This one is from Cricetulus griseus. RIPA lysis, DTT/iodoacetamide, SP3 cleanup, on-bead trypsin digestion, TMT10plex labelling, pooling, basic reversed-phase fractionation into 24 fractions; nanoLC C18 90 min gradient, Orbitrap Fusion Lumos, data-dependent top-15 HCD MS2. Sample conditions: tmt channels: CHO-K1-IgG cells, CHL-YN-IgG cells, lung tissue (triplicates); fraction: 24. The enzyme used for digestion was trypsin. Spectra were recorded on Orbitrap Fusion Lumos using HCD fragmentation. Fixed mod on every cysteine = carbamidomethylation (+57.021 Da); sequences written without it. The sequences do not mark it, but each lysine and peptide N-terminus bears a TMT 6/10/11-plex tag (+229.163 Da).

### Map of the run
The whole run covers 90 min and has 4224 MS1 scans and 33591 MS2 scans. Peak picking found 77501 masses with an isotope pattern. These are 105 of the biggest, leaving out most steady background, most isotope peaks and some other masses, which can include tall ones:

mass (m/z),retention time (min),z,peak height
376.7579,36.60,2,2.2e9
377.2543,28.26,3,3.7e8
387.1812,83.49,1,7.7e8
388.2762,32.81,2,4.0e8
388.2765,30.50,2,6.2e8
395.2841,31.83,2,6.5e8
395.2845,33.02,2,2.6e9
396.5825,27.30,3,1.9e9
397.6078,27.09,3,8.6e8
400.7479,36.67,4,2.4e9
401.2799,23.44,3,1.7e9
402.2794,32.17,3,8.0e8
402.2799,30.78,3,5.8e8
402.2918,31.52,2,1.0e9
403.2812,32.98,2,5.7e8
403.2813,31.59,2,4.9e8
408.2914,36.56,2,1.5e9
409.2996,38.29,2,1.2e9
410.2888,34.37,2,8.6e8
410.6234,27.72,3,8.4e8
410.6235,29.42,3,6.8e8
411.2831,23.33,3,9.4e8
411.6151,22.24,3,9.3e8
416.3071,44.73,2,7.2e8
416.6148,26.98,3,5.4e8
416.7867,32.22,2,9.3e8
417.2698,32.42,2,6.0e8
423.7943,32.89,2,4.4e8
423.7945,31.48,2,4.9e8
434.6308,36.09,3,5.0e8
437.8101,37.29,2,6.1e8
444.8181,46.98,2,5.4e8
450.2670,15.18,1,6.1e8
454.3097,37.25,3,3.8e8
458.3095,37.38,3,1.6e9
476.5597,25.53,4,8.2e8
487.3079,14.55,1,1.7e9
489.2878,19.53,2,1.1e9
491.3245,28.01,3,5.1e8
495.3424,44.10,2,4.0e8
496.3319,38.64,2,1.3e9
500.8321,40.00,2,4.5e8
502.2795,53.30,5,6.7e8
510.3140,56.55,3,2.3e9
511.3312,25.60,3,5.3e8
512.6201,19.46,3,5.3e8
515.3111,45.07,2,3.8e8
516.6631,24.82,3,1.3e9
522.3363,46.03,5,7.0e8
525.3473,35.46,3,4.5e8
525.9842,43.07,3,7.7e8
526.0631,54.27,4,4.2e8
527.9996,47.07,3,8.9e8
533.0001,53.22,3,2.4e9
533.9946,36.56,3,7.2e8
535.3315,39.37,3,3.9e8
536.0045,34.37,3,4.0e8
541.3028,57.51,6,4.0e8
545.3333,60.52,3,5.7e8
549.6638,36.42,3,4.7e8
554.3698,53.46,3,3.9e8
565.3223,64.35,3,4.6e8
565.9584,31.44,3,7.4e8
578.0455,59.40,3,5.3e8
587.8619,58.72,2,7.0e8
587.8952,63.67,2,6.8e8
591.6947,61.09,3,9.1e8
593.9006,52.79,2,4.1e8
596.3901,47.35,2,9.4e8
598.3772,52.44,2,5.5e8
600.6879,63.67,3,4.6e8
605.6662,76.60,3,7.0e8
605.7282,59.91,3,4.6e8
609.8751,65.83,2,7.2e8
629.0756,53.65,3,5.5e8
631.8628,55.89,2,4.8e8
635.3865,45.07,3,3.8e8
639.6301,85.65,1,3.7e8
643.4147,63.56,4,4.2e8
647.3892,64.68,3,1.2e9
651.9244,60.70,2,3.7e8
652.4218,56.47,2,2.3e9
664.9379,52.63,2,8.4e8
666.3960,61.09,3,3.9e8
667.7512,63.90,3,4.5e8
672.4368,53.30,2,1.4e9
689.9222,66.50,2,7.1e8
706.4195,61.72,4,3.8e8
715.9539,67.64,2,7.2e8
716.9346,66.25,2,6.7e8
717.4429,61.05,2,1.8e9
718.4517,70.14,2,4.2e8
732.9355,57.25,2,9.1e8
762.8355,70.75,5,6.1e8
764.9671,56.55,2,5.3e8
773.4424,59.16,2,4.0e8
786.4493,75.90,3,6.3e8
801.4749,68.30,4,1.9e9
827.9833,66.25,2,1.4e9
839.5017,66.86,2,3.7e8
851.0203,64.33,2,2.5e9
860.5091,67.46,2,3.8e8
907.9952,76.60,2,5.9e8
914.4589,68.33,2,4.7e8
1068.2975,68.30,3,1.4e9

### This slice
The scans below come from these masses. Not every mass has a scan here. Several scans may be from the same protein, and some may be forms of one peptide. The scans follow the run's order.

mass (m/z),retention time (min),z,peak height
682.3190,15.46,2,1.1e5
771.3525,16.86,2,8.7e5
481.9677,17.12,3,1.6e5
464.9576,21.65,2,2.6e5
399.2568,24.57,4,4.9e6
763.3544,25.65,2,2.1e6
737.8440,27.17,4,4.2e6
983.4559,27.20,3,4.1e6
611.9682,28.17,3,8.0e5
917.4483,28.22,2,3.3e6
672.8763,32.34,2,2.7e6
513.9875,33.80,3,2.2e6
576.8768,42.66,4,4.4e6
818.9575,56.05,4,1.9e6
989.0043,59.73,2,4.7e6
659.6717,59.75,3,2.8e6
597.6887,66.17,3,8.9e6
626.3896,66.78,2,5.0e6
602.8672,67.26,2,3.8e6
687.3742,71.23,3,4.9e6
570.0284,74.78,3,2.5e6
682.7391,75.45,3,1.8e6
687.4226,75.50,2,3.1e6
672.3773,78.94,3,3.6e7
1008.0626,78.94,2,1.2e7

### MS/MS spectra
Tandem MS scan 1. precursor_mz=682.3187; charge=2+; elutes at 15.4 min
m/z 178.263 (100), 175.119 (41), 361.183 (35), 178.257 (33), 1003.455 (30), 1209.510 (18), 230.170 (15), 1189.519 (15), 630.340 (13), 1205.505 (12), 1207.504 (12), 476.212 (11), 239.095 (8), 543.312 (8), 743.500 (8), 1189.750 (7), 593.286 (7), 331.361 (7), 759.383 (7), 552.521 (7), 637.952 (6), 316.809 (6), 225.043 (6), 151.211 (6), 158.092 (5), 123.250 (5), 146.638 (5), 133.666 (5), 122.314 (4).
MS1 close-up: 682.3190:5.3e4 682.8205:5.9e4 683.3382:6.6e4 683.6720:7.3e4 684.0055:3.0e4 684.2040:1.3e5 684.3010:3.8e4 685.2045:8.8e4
Best match: GGQASEEDADR (high, 95%)
Source protein: Cell growth-regulating nucleolar protein (Lyar, G3GWE6)
Annotated peaks: 175.12: y1, 361.18: y3, 1003.46: b8, 230.17: intact tag, 1189.52: b10, 630.34: b5, 476.21: y4, 543.31: b4, 759.38: b6, 158.09: y1-NH3

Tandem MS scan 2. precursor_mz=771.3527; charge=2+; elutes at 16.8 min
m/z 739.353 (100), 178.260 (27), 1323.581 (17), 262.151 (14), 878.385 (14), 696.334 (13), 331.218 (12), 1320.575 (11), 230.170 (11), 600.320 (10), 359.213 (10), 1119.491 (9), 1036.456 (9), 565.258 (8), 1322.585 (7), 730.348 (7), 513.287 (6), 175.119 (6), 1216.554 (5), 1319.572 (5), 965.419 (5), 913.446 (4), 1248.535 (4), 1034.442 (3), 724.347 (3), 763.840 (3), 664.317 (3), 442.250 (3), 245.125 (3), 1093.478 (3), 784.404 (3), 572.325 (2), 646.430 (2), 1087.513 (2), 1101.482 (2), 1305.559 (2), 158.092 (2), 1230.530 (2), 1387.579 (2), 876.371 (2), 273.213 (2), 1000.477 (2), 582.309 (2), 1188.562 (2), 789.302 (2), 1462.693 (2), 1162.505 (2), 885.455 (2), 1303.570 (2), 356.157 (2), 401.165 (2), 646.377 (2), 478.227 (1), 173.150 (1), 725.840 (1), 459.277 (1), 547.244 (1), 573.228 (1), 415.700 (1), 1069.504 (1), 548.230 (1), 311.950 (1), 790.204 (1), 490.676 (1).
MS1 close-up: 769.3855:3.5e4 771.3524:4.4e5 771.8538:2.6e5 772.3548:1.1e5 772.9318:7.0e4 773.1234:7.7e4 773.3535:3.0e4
Best match: EM(+15.99)ASPSESSESR (very high, 99%)
Source protein: SEC23-interacting protein isoform X1 (Sec23ip, A0A8C2MIY7)
Annotated peaks: 739.35: p-CH4SO^2+, 262.15: y2, 878.39: y8, 331.22: a1, 230.17: intact tag, 600.32: b4-CH4SO, 359.21: b1, 1119.49: y11-CH4SO, 1036.46: y10, 565.26: y5, 513.29: b3-CH4SO, 175.12: y1, 1216.55: b10-CH4SO, 965.42: y9, 913.45: b7-CH4SO, 664.32: b4, 442.25: b2-CH4SO, 245.13: y2-NH3, 784.40: b6-CH4SO, 1087.51: b9-CH4SO, 158.09: y1-NH3, 1000.48: b8-CH4SO, 401.17: int SPSE, 478.23: y4, 547.24: y5-H2O, 548.23: y5-NH3

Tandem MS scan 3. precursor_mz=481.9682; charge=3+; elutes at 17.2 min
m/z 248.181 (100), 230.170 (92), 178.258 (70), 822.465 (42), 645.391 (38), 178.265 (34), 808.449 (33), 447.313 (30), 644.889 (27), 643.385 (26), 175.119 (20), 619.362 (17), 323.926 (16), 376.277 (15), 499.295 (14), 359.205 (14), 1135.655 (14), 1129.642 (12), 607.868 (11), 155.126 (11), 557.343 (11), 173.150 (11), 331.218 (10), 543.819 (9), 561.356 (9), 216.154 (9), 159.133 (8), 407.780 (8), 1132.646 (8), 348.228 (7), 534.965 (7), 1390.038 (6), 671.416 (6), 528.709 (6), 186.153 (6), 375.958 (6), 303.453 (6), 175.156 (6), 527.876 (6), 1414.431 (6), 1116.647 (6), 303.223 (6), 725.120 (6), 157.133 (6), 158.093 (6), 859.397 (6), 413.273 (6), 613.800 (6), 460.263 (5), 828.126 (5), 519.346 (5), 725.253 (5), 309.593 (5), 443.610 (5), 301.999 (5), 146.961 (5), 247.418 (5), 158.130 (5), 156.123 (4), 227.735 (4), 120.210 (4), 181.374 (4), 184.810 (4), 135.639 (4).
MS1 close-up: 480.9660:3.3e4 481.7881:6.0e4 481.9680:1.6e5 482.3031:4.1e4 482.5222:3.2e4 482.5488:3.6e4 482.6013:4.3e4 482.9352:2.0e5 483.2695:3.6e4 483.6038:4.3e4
Best match: THKGDAK (high, 90%)
Source protein: Cell growth-regulating nucleolar protein (Lyar, G3GWE6)
Annotated peaks: 230.17: intact tag, 447.31: y2, 619.36: y4, 376.28: y1, 499.30: b5^2+, 557.34: y6^2+, 331.22: b1, 303.22: a1, 413.27: b3^2+

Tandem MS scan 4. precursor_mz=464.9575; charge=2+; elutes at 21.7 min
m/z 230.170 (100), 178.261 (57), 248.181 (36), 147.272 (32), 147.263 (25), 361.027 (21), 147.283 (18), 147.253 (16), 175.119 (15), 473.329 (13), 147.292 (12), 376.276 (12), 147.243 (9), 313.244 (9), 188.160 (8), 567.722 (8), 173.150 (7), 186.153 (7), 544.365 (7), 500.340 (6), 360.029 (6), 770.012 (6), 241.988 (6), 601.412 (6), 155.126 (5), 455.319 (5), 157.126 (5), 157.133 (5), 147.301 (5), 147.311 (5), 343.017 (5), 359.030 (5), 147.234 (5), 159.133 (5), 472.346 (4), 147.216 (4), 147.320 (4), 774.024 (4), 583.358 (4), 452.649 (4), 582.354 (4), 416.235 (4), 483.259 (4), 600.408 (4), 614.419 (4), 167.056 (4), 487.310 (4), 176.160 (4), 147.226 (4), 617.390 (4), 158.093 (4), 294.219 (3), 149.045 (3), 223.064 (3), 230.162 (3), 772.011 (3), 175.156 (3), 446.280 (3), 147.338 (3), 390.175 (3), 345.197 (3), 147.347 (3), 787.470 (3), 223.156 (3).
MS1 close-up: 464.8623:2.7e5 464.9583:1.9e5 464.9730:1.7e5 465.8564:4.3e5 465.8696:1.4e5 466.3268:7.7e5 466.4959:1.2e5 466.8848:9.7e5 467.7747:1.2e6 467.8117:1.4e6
Best match: unidentified

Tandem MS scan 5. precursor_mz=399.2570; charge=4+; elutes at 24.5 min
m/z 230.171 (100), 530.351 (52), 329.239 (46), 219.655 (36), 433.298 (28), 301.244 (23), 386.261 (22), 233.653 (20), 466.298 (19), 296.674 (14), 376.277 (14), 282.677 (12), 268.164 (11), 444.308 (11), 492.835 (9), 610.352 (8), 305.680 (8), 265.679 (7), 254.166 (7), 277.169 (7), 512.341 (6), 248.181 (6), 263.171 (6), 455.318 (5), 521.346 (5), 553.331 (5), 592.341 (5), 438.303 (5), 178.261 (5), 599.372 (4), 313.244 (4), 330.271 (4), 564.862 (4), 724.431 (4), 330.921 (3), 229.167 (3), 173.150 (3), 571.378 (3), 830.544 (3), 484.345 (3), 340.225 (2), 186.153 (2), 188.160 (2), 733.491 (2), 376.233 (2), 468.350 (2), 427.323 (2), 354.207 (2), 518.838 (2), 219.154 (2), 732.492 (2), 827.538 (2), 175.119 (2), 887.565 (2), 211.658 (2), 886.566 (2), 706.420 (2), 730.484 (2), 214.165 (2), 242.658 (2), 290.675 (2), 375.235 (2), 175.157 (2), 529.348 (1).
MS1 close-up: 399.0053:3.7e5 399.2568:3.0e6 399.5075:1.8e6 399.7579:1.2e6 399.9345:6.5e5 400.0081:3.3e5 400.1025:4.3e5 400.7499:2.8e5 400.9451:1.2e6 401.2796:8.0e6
Best match: VHSGPKPGK (very high, 99%)
Source protein: Arginyl-tRNA--protein transferase 1 (Ate1, A0A8C2MA08)
Annotated peaks: 230.17: intact tag, 530.35: y3, 329.24: b1, 433.30: y2, 301.24: a1, 233.65: b2^2+, 466.30: b2, 296.67: b4-H2O^2+, 376.28: y1, 268.16: b3-H2O^2+, 444.31: y4^2+, 492.84: y5^2+, 610.35: b4, 305.68: b4^2+, 265.68: y3^2+, 277.17: b3^2+, 512.34: y3-H2O, 455.32: int PK, 521.35: y6^2+, 553.33: b3, 592.34: b4-H2O, 438.30: a2, 599.37: int SGPK, 564.86: y7^2+, 427.32: int PK-CO, 354.21: b5^2+

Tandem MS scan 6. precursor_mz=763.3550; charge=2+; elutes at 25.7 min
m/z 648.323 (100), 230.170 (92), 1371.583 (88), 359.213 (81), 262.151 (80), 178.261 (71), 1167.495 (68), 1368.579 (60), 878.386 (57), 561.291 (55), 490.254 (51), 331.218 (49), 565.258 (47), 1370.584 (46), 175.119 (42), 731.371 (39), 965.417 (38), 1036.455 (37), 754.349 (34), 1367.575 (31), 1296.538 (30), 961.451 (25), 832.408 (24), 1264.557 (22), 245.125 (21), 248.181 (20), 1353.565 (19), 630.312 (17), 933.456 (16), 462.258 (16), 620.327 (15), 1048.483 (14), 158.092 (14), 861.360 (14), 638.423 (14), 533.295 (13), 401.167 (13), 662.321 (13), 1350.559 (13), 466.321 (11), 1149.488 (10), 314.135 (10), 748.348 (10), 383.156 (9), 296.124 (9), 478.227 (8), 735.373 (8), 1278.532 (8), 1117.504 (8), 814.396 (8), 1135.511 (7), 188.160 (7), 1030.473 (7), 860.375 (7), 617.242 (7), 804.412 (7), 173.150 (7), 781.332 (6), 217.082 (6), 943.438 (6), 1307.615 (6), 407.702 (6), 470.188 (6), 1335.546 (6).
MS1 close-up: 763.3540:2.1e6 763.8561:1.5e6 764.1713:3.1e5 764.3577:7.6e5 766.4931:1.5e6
Relative to scan 2, the neutral mass is about 16.00 Da lighter. Recurring here: that scan's b1, y1, y2, y4, y5, y8, y9 and y10. Moved by the same mass: that scan's b4 to 648.32.
Best match: EMASPSESSESR (very high, 99%)
Source protein: SEC23-interacting protein isoform X1 (Sec23ip, A0A8C2MIY7)
Annotated peaks: 648.32: b4, 230.17: intact tag, 359.21: b1, 262.15: y2, 1167.50: y11, 878.39: y8, 561.29: b3, 490.25: b2, 331.22: a1, 565.26: y5, 175.12: y1, 965.42: y9, 1036.46: y10, 754.35: p-H2O^2+, 961.45: b7, 832.41: b6, 1264.56: b10, 245.13: y2-NH3, 630.31: b4-H2O, 933.46: a7, 462.26: a2, 620.33: a4, 1048.48: b8, 158.09: y1-NH3, 861.36: y8-NH3, 533.30: a3, 401.17: int SPSE, 1149.49: y11-H2O, 314.14: int PSE, 296.12: int PSE-H2O, 478.23: y4, 1117.50: b9-H2O, 814.40: b6-H2O, 1135.51: b9, 1030.47: b8-H2O, 860.38: y8-H2O, 617.24: int PSESSE, 804.41: a6, 781.33: y7, 217.08: int SE, 943.44: b7-H2O

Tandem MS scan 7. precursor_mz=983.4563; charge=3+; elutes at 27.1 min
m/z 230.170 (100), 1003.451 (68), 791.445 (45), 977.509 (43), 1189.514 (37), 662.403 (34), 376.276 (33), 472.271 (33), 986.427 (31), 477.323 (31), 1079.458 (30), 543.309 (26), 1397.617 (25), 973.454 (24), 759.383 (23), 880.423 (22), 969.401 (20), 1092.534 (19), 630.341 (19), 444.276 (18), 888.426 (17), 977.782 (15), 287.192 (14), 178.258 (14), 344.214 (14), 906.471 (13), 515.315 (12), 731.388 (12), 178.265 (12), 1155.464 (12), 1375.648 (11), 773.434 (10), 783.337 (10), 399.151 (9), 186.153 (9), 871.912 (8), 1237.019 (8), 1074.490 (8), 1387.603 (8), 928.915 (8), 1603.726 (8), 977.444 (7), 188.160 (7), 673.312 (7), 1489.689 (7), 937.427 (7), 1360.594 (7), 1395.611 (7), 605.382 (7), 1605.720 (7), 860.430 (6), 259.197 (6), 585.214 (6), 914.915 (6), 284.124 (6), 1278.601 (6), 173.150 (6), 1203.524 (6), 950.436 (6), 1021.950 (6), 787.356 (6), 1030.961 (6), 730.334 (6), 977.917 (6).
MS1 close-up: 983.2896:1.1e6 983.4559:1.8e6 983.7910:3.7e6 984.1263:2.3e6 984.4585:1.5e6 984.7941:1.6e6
Against scan 1, this peptide measures about 1584.72 Da heavier. Recurring here: scan 1's b4, b5, b6, b8 and b10.
Best match: GGQASEEDADRNGGPGEDADEGQTK (very high, 99%)
Source protein: Cell growth-regulating nucleolar protein (Lyar, G3GWE6)
Annotated peaks: 230.17: intact tag, 1003.45: b8, 791.45: y5, 977.51: y7, 1189.51: b10, 662.40: y4, 376.28: y1, 472.27: b3, 986.43: b18^2+, 477.32: y2, 1079.46: b20^2+, 543.31: b4, 973.45: y17^2+, 759.38: b6, 880.42: y15^2+, 1092.53: y8, 630.34: b5, 444.28: a3, 888.43: b7, 977.78: p-NH3^3+, 287.19: b1, 344.21: b2, 906.47: y6, 515.32: a4, 731.39: a6, 1375.65: y11, 773.43: y5-H2O, 399.15: int PGED, 871.91: y15-NH3^2+, 1074.49: b9, 928.92: b17^2+, 1603.73: y14, 977.44: p-H2O^3+, 673.31: b11^2+, 1489.69: y13, 605.38: y3, 860.43: a7, 259.20: a1, 585.21: int PGEDAD, 284.12: int PGE, 1278.60: y10, 1203.52: y21^2+, 1021.95: b19^2+, 787.36: b14^2+, 1030.96: y18^2+, 730.33: b12^2+, 977.92: b18-NH3^2+

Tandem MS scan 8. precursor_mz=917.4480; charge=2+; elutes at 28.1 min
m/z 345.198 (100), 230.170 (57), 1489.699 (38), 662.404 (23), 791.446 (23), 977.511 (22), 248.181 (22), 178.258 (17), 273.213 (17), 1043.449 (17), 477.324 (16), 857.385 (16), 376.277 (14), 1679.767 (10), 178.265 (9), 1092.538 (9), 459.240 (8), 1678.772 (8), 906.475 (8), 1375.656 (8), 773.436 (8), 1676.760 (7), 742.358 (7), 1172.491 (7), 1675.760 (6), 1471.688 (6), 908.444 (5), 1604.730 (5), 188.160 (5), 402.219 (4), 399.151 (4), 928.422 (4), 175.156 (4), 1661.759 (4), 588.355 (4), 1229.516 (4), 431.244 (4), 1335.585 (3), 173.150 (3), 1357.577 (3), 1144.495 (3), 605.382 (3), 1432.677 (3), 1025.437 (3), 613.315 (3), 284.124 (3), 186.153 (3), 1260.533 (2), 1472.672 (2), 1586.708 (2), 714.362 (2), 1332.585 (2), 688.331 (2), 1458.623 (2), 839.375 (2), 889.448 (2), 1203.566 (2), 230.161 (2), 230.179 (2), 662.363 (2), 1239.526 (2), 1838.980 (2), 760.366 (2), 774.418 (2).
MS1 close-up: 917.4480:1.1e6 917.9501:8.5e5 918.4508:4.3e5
Relative to scan 7, this peptide measures about 1114.47 Da lighter. Recurring here: scan 7's y3, y4, y5, y6, y7, y8, y11 and y13.
Best match: N(+0.98)GGPGEDADEGQTK (very high, 99%)
Source protein: Cell growth-regulating nucleolar protein (Lyar, G3GWE6)
Annotated peaks: 345.20: b1, 230.17: intact tag, 1489.70: y13, 662.40: y4, 791.45: y5, 977.51: y7, 1043.45: b9, 477.32: y2, 857.39: b7, 376.28: y1, 1092.54: y8, 459.24: b3, 906.48: y6, 1375.66: y11, 773.44: y5-H2O, 742.36: b6, 1172.49: b10, 1471.69: y13-H2O, 908.44: p-H2O^2+, 402.22: b2, 399.15: int PGED, 928.42: b8, 588.36: y3-NH3, 1229.52: b11, 431.24: a3, 1357.58: b12, 1144.50: a10, 605.38: y3, 1432.68: y12, 1025.44: b9-H2O, 613.32: b5, 284.12: int PGE, 1472.67: y13-NH3, 714.36: a6, 688.33: y11^2+, 1458.62: b13, 839.38: b7-H2O, 889.45: y6-NH3, 1203.57: y9-H2O, 774.42: y5-NH3

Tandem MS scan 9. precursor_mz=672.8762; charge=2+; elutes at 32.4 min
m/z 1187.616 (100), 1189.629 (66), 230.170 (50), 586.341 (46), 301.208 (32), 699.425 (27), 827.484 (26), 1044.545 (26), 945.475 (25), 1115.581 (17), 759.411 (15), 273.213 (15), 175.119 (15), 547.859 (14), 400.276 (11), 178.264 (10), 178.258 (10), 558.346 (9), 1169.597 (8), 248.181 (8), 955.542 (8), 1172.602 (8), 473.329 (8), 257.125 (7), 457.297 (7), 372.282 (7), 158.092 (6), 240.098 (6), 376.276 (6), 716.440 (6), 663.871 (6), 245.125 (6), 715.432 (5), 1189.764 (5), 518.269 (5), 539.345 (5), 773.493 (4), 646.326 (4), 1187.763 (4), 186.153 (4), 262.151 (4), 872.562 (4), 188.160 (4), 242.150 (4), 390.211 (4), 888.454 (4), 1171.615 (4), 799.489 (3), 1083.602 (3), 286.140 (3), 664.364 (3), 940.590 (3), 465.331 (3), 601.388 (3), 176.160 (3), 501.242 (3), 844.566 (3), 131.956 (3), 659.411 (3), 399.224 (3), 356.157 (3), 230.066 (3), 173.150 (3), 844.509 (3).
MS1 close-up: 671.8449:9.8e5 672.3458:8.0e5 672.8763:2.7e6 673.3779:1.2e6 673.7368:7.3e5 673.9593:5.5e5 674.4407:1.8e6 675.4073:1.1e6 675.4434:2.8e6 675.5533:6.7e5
Best match: AVGELQQQSR (very high, 99%)
Source protein: Envoplakin (Evpl, A0A9J7JUM5)
Annotated peaks: 230.17: intact tag, 586.34: b4, 301.21: b1, 699.43: b5, 827.48: b6, 1044.55: y9, 945.48: y8, 759.41: y6, 273.21: a1, 175.12: y1, 400.28: b2, 558.35: a4, 955.54: b7, 257.13: int QQ, 457.30: b3, 372.28: a2, 158.09: y1-NH3, 663.87: p-H2O^2+, 245.13: y2-NH3, 518.27: y4, 646.33: y5, 262.15: y2, 242.15: int LQ, 390.21: y3, 888.45: y7, 799.49: a6, 1083.60: b8, 286.14: int VGE, 664.36: p-NH3^2+, 501.24: y4-NH3, 399.22: int VGEL

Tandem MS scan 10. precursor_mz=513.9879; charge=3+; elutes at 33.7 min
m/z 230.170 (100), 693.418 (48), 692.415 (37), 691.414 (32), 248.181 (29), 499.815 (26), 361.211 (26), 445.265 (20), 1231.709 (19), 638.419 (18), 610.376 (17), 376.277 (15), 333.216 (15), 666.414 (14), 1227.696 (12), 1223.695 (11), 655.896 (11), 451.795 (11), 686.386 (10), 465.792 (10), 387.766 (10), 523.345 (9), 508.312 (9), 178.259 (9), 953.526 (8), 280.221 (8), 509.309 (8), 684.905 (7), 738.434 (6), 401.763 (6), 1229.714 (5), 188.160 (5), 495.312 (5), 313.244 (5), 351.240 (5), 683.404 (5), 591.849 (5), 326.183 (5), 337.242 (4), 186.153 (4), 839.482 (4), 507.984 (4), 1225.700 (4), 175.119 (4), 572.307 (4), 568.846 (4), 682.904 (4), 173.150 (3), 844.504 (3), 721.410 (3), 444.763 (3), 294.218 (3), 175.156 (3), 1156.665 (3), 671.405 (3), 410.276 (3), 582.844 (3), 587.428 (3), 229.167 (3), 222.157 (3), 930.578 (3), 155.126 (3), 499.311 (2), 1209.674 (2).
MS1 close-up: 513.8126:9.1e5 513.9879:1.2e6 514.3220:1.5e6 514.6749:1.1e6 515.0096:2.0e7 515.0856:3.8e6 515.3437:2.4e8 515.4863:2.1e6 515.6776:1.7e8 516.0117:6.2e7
Best match: KNTQSFK (very high, 99%)
Source protein: Midasin (Mdn1, A0A9J7FJL6)
Annotated peaks: 230.17: intact tag, 361.21: y4-NH3^2+, 610.38: y3, 376.28: y1, 465.79: b4^2+, 523.35: y2, 508.31: p-NH3^3+, 953.53: y6, 509.31: b5^2+, 738.43: y4, 401.76: b3^2+, 351.24: b2^2+, 839.48: y5, 507.98: p-H2O^3+, 721.41: y4-NH3, 294.22: b1^2+, 582.84: b6^2+, 587.43: b1, 930.58: b4

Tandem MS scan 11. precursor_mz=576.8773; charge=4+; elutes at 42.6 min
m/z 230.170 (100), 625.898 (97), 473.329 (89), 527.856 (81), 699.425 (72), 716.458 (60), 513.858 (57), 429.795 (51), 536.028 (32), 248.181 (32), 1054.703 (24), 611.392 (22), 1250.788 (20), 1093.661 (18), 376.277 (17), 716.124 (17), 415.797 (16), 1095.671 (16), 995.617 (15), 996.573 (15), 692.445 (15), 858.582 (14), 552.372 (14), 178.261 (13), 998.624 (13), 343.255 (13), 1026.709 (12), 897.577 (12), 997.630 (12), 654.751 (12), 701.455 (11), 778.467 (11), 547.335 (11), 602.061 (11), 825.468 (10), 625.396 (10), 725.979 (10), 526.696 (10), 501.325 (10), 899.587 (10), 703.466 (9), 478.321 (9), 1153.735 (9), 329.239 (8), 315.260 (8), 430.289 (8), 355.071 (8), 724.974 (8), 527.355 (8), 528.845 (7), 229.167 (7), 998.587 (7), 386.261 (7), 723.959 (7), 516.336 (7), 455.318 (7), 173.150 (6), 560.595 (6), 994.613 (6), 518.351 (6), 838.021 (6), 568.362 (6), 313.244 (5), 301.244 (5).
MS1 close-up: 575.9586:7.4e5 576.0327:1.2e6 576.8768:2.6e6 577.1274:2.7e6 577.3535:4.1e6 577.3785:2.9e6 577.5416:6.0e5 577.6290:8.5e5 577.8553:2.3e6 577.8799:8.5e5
Best match: LSAKPVPPKPEPK (very high, 99%)
Source protein: High mobility group nucleosome-binding domain-containing protein 3 (Hmgn3, A0A9J7K4T9)
Annotated peaks: 230.17: intact tag, 625.90: y7^2+, 473.33: y2, 527.86: b6^2+, 699.43: y4, 429.80: b4^2+, 536.03: b9^3+, 1054.70: b6, 611.39: b11^3+, 1250.79: y7, 376.28: y1, 858.58: b4, 552.37: int PPK, 343.26: b1, 1026.71: a6, 654.75: y12^3+, 778.47: int PPKPE, 602.06: y10^3+, 501.33: b3, 478.32: b5^2+, 1153.74: y6, 315.26: a1, 430.29: b2, 528.85: y5^2+, 723.96: y9^2+, 516.34: int SAK, 455.32: y2-H2O, 568.36: y6-H2O^2+

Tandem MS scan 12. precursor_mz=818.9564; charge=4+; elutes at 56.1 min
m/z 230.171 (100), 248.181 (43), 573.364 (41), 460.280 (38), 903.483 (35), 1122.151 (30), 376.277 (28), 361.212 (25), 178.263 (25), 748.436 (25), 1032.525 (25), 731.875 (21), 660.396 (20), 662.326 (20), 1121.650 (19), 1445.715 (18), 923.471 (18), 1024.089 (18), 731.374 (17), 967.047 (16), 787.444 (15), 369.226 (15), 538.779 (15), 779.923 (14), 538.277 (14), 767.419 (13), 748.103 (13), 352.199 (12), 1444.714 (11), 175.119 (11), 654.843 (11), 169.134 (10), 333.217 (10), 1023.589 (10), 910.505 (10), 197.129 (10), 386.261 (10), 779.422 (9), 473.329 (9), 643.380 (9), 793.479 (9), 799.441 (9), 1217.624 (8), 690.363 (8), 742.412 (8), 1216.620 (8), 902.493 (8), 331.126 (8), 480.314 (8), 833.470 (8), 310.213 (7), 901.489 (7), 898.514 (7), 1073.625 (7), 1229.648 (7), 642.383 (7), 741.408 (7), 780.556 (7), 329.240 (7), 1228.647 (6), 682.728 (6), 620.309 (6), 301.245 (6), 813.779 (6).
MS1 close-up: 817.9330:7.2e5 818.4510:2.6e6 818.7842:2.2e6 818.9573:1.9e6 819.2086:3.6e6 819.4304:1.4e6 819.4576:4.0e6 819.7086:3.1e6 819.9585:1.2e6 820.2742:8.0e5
Best match: MVLSQDEPVIIKPMPGRPNTQNPPR (high, 90%)
Source protein: Transport and Golgi organization protein 1 homolog (Mia3, A0A9J7JJW1)
Annotated peaks: 230.17: intact tag, 573.36: b3, 460.28: b2, 903.48: b6, 361.21: b1, 1032.53: b7, 731.88: y13^2+ 13C, 660.40: b4, 1445.72: y13-NH3 13C, 923.47: y8, 731.37: y13^2+, 369.23: y3, 352.20: y3-NH3, 1444.71: y13-NH3, 175.12: y1, 333.22: a1, 1217.62: y11-NH3 13C, 1216.62: y11-NH3, 331.13: int SQD, 310.21: int PVI, 901.49: y14-NH3^2+, 1229.65: b9 13C, 642.38: b4-H2O, 780.56: int PVIIK, 1228.65: b9

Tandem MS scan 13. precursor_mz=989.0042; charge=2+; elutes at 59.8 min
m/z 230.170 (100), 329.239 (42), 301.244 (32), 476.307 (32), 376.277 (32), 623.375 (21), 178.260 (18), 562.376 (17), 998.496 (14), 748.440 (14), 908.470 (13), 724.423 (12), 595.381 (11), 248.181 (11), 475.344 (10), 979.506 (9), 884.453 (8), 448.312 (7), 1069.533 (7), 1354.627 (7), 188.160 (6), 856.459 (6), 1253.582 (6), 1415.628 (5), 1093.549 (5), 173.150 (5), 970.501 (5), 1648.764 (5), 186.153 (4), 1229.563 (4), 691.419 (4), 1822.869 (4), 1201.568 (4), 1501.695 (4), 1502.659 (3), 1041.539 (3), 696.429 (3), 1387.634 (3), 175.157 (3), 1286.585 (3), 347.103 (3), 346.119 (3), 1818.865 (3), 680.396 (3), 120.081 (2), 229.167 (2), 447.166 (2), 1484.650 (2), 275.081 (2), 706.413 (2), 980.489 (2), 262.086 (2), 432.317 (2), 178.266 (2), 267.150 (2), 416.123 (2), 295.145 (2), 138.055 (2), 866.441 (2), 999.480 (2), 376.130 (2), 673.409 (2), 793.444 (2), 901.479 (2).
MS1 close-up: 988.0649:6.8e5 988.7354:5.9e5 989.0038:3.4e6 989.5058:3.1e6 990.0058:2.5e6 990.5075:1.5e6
Best match: VFFTCNACGESVK (very high, 99%)
Source protein: Cell growth-regulating nucleolar protein (Lyar, G3GWE6)
Annotated peaks: 230.17: intact tag, 329.24: b1, 301.24: a1, 476.31: b2, 376.28: y1, 623.38: b3, 562.38: y3, 998.50: b6, 748.44: y5, 908.47: y6, 724.42: b4, 595.38: a3, 475.34: y2, 979.51: y7, 884.45: b5, 448.31: a2, 1069.53: b7, 1354.63: y10, 856.46: a5, 1253.58: y9, 1415.63: b10, 1093.55: y8, 970.50: a6, 1648.76: y12, 1229.56: b8, 691.42: y4, 1201.57: a8, 1501.70: y11, 1502.66: b11, 1041.54: a7, 696.43: a4, 1387.63: a10, 1286.59: b9, 347.10: int CGE, 346.12: int CNA, 120.08: imm F, 447.17: int TCNA, 1484.65: b11-H2O, 275.08: int CN, 706.41: b4-H2O, 980.49: p-NH3^2+, 262.09: int TC, 267.15: int FF-CO, 295.15: int FF, 866.44: b5-H2O, 376.13: int TCN, 673.41: y4-H2O

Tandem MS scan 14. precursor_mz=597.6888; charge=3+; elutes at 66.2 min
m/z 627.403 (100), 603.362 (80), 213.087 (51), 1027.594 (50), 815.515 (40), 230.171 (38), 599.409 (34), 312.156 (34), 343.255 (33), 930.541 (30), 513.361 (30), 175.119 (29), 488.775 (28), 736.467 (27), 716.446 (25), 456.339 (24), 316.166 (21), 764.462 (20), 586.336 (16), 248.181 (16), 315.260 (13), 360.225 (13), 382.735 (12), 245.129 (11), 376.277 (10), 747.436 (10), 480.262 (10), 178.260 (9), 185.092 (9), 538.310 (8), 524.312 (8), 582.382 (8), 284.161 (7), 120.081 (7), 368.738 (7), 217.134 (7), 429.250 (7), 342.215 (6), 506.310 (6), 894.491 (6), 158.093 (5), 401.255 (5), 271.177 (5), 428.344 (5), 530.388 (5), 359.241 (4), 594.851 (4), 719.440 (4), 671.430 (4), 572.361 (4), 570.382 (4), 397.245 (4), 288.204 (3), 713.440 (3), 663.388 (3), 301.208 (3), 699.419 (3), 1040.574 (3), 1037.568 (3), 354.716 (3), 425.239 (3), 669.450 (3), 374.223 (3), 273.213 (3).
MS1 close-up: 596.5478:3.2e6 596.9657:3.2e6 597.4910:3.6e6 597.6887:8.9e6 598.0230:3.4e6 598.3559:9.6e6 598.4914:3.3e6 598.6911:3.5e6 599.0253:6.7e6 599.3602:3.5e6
Best match: LIGNHPDVLPFALR (very high, 99%)
Source protein: Midasin (Mdn1, A0A9J7FJL6)
Annotated peaks: 627.40: b4, 603.36: y5, 213.09: int PD, 1027.59: y9, 815.52: y7, 230.17: intact tag, 599.41: a4, 312.16: int PDV, 343.26: b1, 930.54: y8, 513.36: b3, 175.12: y1, 488.78: b7^2+, 736.47: a5, 716.45: y6, 456.34: b2, 316.17: int PFA, 764.46: b5, 586.34: y5-NH3, 315.26: a1, 382.74: b5^2+, 245.13: int PF, 747.44: b5-NH3, 480.26: b7-NH3^2+, 185.09: int PD-CO, 538.31: b8^2+, 120.08: imm F, 217.13: int PF-CO, 429.25: int LPFA, 342.22: y3-NH3, 506.31: y4, 158.09: y1-NH3, 271.18: y2-NH3, 428.34: a2, 359.24: y3, 594.85: b9^2+, 288.20: y2, 699.42: y6-NH3, 425.24: int PDVL, 374.22: b5-NH3^2+

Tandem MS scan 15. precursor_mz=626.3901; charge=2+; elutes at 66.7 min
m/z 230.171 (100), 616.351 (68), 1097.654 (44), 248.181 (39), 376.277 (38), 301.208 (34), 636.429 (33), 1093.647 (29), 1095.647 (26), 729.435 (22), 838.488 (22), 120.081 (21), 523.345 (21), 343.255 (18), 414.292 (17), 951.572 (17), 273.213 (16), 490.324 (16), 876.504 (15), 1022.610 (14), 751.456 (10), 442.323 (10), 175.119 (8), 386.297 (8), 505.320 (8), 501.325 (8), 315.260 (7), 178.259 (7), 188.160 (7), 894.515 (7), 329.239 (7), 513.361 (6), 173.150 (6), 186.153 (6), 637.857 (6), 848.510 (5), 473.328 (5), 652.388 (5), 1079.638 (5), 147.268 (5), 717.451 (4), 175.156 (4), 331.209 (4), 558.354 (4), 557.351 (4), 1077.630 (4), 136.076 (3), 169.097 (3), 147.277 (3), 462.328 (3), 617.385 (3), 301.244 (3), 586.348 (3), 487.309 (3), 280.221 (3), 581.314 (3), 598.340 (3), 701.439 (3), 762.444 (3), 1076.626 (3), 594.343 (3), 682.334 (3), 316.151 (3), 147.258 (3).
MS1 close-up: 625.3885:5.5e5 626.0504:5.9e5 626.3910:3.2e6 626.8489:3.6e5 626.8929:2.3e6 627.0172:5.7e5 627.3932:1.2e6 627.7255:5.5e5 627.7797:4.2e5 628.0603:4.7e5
Best match: ALSDLFK (very high, 99%)
Source protein: Midasin (Mdn1, A0A9J7FJL6)
Annotated peaks: 230.17: intact tag, 616.35: b4, 376.28: y1, 301.21: b1, 636.43: y3, 729.44: b5, 838.49: y5, 120.08: imm F, 523.35: y2, 414.29: b2, 951.57: y6, 273.21: a1, 876.50: b6, 751.46: y4, 386.30: a2, 501.33: b3, 848.51: a6, 473.33: a3, 617.39: p-H2O^2+, 598.34: b4-H2O, 701.44: a5, 316.15: int LSD

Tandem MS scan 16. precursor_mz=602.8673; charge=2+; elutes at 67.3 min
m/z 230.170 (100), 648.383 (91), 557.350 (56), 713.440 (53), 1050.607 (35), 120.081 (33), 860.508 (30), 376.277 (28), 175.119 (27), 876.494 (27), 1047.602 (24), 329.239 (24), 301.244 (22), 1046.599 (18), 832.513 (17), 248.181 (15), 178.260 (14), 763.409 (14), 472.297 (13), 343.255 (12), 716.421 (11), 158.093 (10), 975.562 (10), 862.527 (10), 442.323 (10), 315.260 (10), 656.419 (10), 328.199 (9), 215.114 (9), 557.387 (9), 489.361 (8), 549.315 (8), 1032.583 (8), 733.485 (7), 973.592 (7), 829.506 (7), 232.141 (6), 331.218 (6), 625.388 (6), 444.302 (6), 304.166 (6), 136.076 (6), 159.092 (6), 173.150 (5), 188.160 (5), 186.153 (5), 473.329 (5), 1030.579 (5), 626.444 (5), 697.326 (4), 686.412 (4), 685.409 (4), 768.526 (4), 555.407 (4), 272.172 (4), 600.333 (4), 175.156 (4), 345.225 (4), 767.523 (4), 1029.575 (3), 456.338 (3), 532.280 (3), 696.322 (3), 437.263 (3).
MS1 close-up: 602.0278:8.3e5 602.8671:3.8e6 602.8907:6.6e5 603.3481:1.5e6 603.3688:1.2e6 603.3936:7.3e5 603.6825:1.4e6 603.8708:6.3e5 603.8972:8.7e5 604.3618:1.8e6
Best match: VLDVGFLGR (very high, 99%)
Source protein: Mitochondrial import inner membrane translocase subunit Tim29 isoform X2 (Timm29, A0A9J7FSX0)
Annotated peaks: 230.17: intact tag, 648.38: y6, 557.35: b3, 713.44: b5, 120.08: imm F, 860.51: b6, 175.12: y1, 876.49: y8, 329.24: b1, 301.24: a1, 832.51: a6, 763.41: y7, 158.09: y1-NH3, 442.32: b2, 656.42: b4, 328.20: y3-NH3, 215.11: y2-NH3, 549.32: y5, 973.59: b7, 232.14: y2, 304.17: int VGF, 345.23: y3

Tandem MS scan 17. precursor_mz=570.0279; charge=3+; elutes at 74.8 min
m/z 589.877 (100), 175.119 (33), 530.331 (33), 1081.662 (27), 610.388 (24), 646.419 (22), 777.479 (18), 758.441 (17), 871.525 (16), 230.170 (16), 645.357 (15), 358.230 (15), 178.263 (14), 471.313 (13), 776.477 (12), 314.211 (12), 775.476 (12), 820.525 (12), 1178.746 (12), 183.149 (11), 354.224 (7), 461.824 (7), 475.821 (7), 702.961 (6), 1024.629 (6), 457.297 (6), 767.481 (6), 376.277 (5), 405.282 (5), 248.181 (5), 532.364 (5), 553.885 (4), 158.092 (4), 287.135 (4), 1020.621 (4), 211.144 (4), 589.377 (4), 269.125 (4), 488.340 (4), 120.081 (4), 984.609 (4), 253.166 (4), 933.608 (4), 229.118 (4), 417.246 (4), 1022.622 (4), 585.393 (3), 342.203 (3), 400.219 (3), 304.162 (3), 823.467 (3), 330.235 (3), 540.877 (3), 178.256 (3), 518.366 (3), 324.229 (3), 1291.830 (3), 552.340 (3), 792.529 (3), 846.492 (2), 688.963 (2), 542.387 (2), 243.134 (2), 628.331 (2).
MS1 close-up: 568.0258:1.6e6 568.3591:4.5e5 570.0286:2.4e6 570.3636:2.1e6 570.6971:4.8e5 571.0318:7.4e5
Best match: QLRPILLDLLER (very high, 99%)
Source protein: Midasin (Mdn1, A0A9J7FJL6)
Annotated peaks: 589.88: b8^2+, 175.12: y1, 530.33: y4, 1081.66: y9, 610.39: b3-NH3, 646.42: b9^2+, 758.44: y6, 871.53: y7, 230.17: intact tag, 645.36: y5, 358.23: b1, 471.31: b2, 314.21: b3^2+, 820.53: b5-NH3, 1178.75: b8, 183.15: int PI-CO, 354.22: b4-NH3^2+, 475.82: b6^2+, 702.96: b10^2+, 767.48: b11^2+, 532.36: b7^2+, 158.09: y1-NH3, 287.14: y2-NH3, 211.14: int PI, 984.61: y8, 933.61: b6-NH3, 229.12: int LD, 417.25: y3, 342.20: int LLD, 400.22: y3-NH3, 304.16: y2, 330.24: a1, 324.23: int PIL, 1291.83: b9, 552.34: int PILLD, 243.13: int LE, 628.33: y5-NH3

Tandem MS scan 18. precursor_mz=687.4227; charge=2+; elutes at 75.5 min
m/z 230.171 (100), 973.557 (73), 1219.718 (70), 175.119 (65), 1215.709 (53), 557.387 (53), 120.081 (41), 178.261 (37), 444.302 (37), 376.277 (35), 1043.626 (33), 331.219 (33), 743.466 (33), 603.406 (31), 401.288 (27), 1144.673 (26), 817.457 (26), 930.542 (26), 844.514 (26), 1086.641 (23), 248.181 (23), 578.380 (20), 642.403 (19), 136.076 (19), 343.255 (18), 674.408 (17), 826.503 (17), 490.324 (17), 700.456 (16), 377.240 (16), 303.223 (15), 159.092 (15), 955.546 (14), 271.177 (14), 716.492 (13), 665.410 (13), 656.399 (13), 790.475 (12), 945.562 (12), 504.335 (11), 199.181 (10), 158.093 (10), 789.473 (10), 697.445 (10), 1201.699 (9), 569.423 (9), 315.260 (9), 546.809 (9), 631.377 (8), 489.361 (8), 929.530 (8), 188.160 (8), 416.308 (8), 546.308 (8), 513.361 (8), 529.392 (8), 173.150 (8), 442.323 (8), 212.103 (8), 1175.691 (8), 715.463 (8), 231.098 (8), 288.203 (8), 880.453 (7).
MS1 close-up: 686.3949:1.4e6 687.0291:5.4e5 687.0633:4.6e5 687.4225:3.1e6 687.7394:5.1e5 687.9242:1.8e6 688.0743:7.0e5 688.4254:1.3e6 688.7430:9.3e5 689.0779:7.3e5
Best match: TLLWTELIR (very high, 99%)
Source protein: NADH dehydrogenase [ubiquinone] iron-sulfur protein 8, mitochondrial (Ndufs8, A0A8C2N4P9)
Annotated peaks: 230.17: intact tag, 973.56: b6, 175.12: y1, 557.39: b3, 444.30: b2, 1043.63: y8, 331.22: b1, 743.47: b4, 401.29: y3, 817.46: y6, 930.54: y7, 844.51: b5, 1086.64: b7, 826.50: b5-H2O, 303.22: a1, 159.09: imm W, 955.55: b6-H2O, 271.18: y2-NH3, 945.56: a6, 158.09: y1-NH3, 631.38: y5, 416.31: a2, 529.39: a3, 231.10: int TE, 288.20: y2

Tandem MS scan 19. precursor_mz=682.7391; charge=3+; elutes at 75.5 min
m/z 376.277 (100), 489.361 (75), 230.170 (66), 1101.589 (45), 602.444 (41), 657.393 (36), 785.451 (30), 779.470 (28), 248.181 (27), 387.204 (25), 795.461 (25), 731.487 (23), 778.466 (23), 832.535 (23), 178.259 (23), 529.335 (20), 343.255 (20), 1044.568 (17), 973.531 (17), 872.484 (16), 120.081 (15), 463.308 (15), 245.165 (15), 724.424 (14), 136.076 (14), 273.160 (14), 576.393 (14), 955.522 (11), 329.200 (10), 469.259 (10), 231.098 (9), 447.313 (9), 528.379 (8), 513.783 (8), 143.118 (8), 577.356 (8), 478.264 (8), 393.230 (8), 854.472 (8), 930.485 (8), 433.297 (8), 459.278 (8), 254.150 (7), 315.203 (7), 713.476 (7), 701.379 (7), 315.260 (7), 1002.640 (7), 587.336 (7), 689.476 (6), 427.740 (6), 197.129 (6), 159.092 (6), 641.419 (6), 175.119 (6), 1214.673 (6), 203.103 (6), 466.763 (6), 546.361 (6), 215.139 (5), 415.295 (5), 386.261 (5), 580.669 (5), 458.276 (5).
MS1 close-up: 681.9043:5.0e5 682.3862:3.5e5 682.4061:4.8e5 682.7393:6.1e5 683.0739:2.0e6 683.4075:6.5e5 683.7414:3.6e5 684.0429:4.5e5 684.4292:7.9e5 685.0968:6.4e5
Best match: LWQQSTAGLTELLK (very high, 99%)
Source protein: Midasin (Mdn1, A0A9J7FJL6)
Annotated peaks: 376.28: y1, 489.36: y2, 230.17: intact tag, 1101.59: b8, 602.44: y3, 657.39: b3, 785.45: b4, 731.49: y4, 832.54: y5, 529.34: b2, 343.26: b1, 1044.57: b7, 973.53: b6, 872.48: b5, 955.52: b6-H2O, 231.10: int TE, 854.47: b5-H2O, 713.48: y4-H2O, 315.26: a1, 1002.64: y7, 197.13: int LT-H2O, 159.09: imm W, 1214.67: b9, 203.10: int TE-CO, 215.14: int LT

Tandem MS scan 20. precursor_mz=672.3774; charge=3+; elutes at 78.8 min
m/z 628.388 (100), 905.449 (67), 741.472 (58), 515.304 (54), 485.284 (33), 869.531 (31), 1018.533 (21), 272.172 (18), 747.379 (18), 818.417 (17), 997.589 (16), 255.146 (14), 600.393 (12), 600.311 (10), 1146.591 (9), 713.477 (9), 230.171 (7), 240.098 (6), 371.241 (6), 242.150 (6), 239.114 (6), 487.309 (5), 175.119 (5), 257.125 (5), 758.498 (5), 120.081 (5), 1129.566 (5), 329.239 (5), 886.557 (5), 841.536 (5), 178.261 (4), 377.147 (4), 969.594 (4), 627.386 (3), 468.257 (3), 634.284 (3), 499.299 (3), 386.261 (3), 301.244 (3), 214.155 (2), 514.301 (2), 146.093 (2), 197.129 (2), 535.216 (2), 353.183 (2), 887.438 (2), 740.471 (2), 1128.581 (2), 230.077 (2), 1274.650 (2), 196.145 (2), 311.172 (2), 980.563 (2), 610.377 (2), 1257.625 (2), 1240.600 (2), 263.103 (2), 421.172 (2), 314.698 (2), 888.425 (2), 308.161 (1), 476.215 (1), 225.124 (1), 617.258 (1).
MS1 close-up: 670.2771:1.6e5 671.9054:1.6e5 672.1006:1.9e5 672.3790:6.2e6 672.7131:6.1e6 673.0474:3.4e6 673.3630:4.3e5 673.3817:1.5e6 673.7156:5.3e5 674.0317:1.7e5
Best match: VGELLQQISAFDNVPR (very high, 99%)
Source protein: Cell growth-regulating nucleolar protein (Lyar, G3GWE6)
Annotated peaks: 628.39: b4, 905.45: y8, 741.47: b5, 515.30: b3, 485.28: y4, 869.53: b6, 1018.53: y9, 272.17: y2, 747.38: y6, 818.42: y7, 997.59: b7, 255.15: y2-NH3, 600.39: a4, 600.31: y5, 1146.59: y10, 713.48: a5, 230.17: intact tag, 371.24: y3, 242.15: int LQ, 487.31: a3, 175.12: y1, 257.13: int QQ, 120.08: imm F, 1129.57: y10-NH3, 329.24: b1, 841.54: a6, 377.15: int FDN, 969.59: a7, 468.26: y4-NH3, 386.26: b2, 301.24: a1, 214.16: int LQ-CO, 197.13: int VP, 887.44: y8-H2O, 1128.58: y10-H2O, 230.08: int DN, 1274.65: y11, 311.17: int NVP, 980.56: b7-NH3, 610.38: b4-H2O, 1257.63: y11-NH3, 263.10: int FD, 421.17: int SAFD, 888.43: y8-NH3, 476.22: int FDNV

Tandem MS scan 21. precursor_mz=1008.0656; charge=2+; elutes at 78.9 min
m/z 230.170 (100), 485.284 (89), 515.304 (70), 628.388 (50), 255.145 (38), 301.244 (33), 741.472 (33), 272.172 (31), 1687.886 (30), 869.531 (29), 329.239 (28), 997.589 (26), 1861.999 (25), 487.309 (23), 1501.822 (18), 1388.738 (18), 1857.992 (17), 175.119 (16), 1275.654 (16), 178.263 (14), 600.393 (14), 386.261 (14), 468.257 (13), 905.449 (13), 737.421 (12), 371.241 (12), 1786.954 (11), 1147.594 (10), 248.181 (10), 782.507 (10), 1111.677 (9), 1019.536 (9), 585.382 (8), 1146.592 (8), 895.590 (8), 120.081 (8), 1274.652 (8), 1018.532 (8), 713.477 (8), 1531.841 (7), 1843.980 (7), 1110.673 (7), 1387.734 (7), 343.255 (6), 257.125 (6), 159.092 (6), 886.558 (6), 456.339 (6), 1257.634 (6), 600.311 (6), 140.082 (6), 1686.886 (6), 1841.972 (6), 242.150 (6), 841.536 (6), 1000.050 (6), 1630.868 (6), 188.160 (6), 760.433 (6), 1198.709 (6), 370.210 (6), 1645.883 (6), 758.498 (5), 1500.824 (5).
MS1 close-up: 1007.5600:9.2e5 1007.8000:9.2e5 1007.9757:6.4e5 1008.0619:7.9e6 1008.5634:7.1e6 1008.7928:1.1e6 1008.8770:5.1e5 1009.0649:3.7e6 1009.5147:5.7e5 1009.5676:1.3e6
The same neutral mass as scan 20, in a different charge state and at about the same time. Shared peaks include that scan's y2, y3, y4, y5, y8, y9, y10 and y11.
Best match: VGELLQQISAFDNVPR (very high, 99%)
Source protein: Cell growth-regulating nucleolar protein (Lyar, G3GWE6)
Annotated peaks: 230.17: intact tag, 485.28: y4, 515.30: b3, 628.39: b4, 255.15: y2-NH3, 301.24: a1, 741.47: b5, 272.17: y2, 869.53: b6, 329.24: b1, 997.59: b7, 487.31: a3, 175.12: y1, 600.39: a4, 386.26: b2, 468.26: y4-NH3, 905.45: y8, 371.24: y3, 1147.59: y10 13C, 1111.68: b8 13C, 1019.54: y9 13C, 1146.59: y10, 120.08: imm F, 1274.65: y11, 1018.53: y9, 713.48: a5, 1110.67: b8, 1387.73: y12, 257.13: int QQ, 1257.63: y11-NH3, 600.31: y5, 1686.89: y15, 242.15: int LQ, 841.54: a6, 370.21: int LQQ, 1500.82: y13

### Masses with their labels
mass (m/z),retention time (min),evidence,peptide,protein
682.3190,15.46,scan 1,GGQASEEDADR,Lyar
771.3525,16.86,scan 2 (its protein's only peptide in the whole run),EM(+15.99)ASPSESSESR,Sec23ip (rests on one peptide)
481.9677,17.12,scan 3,THKGDAK,Lyar
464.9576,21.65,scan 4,unlabelled,-
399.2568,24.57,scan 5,VHSGPKPGK,Ate1
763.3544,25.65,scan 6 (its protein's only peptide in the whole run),EMASPSESSESR,Sec23ip (rests on one peptide)
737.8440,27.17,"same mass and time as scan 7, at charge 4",GGQASEEDADRNGGPGEDADEGQTK,Lyar
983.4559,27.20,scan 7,GGQASEEDADRNGGPGEDADEGQTK,Lyar
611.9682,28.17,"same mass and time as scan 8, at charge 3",N(+0.98)GGPGEDADEGQTK,Lyar
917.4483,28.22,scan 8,N(+0.98)GGPGEDADEGQTK,Lyar
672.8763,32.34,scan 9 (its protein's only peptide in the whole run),AVGELQQQSR,Evpl (rests on one peptide)
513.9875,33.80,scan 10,KNTQSFK,Mdn1
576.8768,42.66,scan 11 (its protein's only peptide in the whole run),LSAKPVPPKPEPK,Hmgn3 (rests on one peptide)
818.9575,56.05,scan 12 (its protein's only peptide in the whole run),MVLSQDEPVIIKPMPGRPNTQNPPR,Mia3 (rests on one peptide)
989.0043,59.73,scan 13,VFFTCNACGESVK,Lyar
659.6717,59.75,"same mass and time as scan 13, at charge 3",VFFTCNACGESVK,Lyar
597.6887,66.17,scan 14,LIGNHPDVLPFALR,Mdn1
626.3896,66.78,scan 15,ALSDLFK,Mdn1
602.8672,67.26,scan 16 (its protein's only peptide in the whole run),VLDVGFLGR,Timm29 (rests on one peptide)
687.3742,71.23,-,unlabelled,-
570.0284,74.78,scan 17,QLRPILLDLLER,Mdn1
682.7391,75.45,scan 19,LWQQSTAGLTELLK,Mdn1
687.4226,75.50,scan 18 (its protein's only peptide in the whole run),TLLWTELIR,Ndufs8 (rests on one peptide)
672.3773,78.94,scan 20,VGELLQQISAFDNVPR,Lyar
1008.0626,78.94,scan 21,VGELLQQISAFDNVPR,Lyar

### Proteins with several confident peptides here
- Scans 1, 3, 7, 8, 13, 20 and 21: 6 peptides of Cell growth-regulating nucleolar protein (Lyar, G3GWE6). These scans cover residues 2-14, 67-73, 94-109 and 243-267 of its 382 residues.
- Scans 10, 14, 15, 17 and 19: 5 peptides of Midasin (Mdn1, A0A9J7FJL6). These scans cover residues 64-75, 101-114, 4119-4125, 4371-4384 and 5081-5087 of its 5586 residues.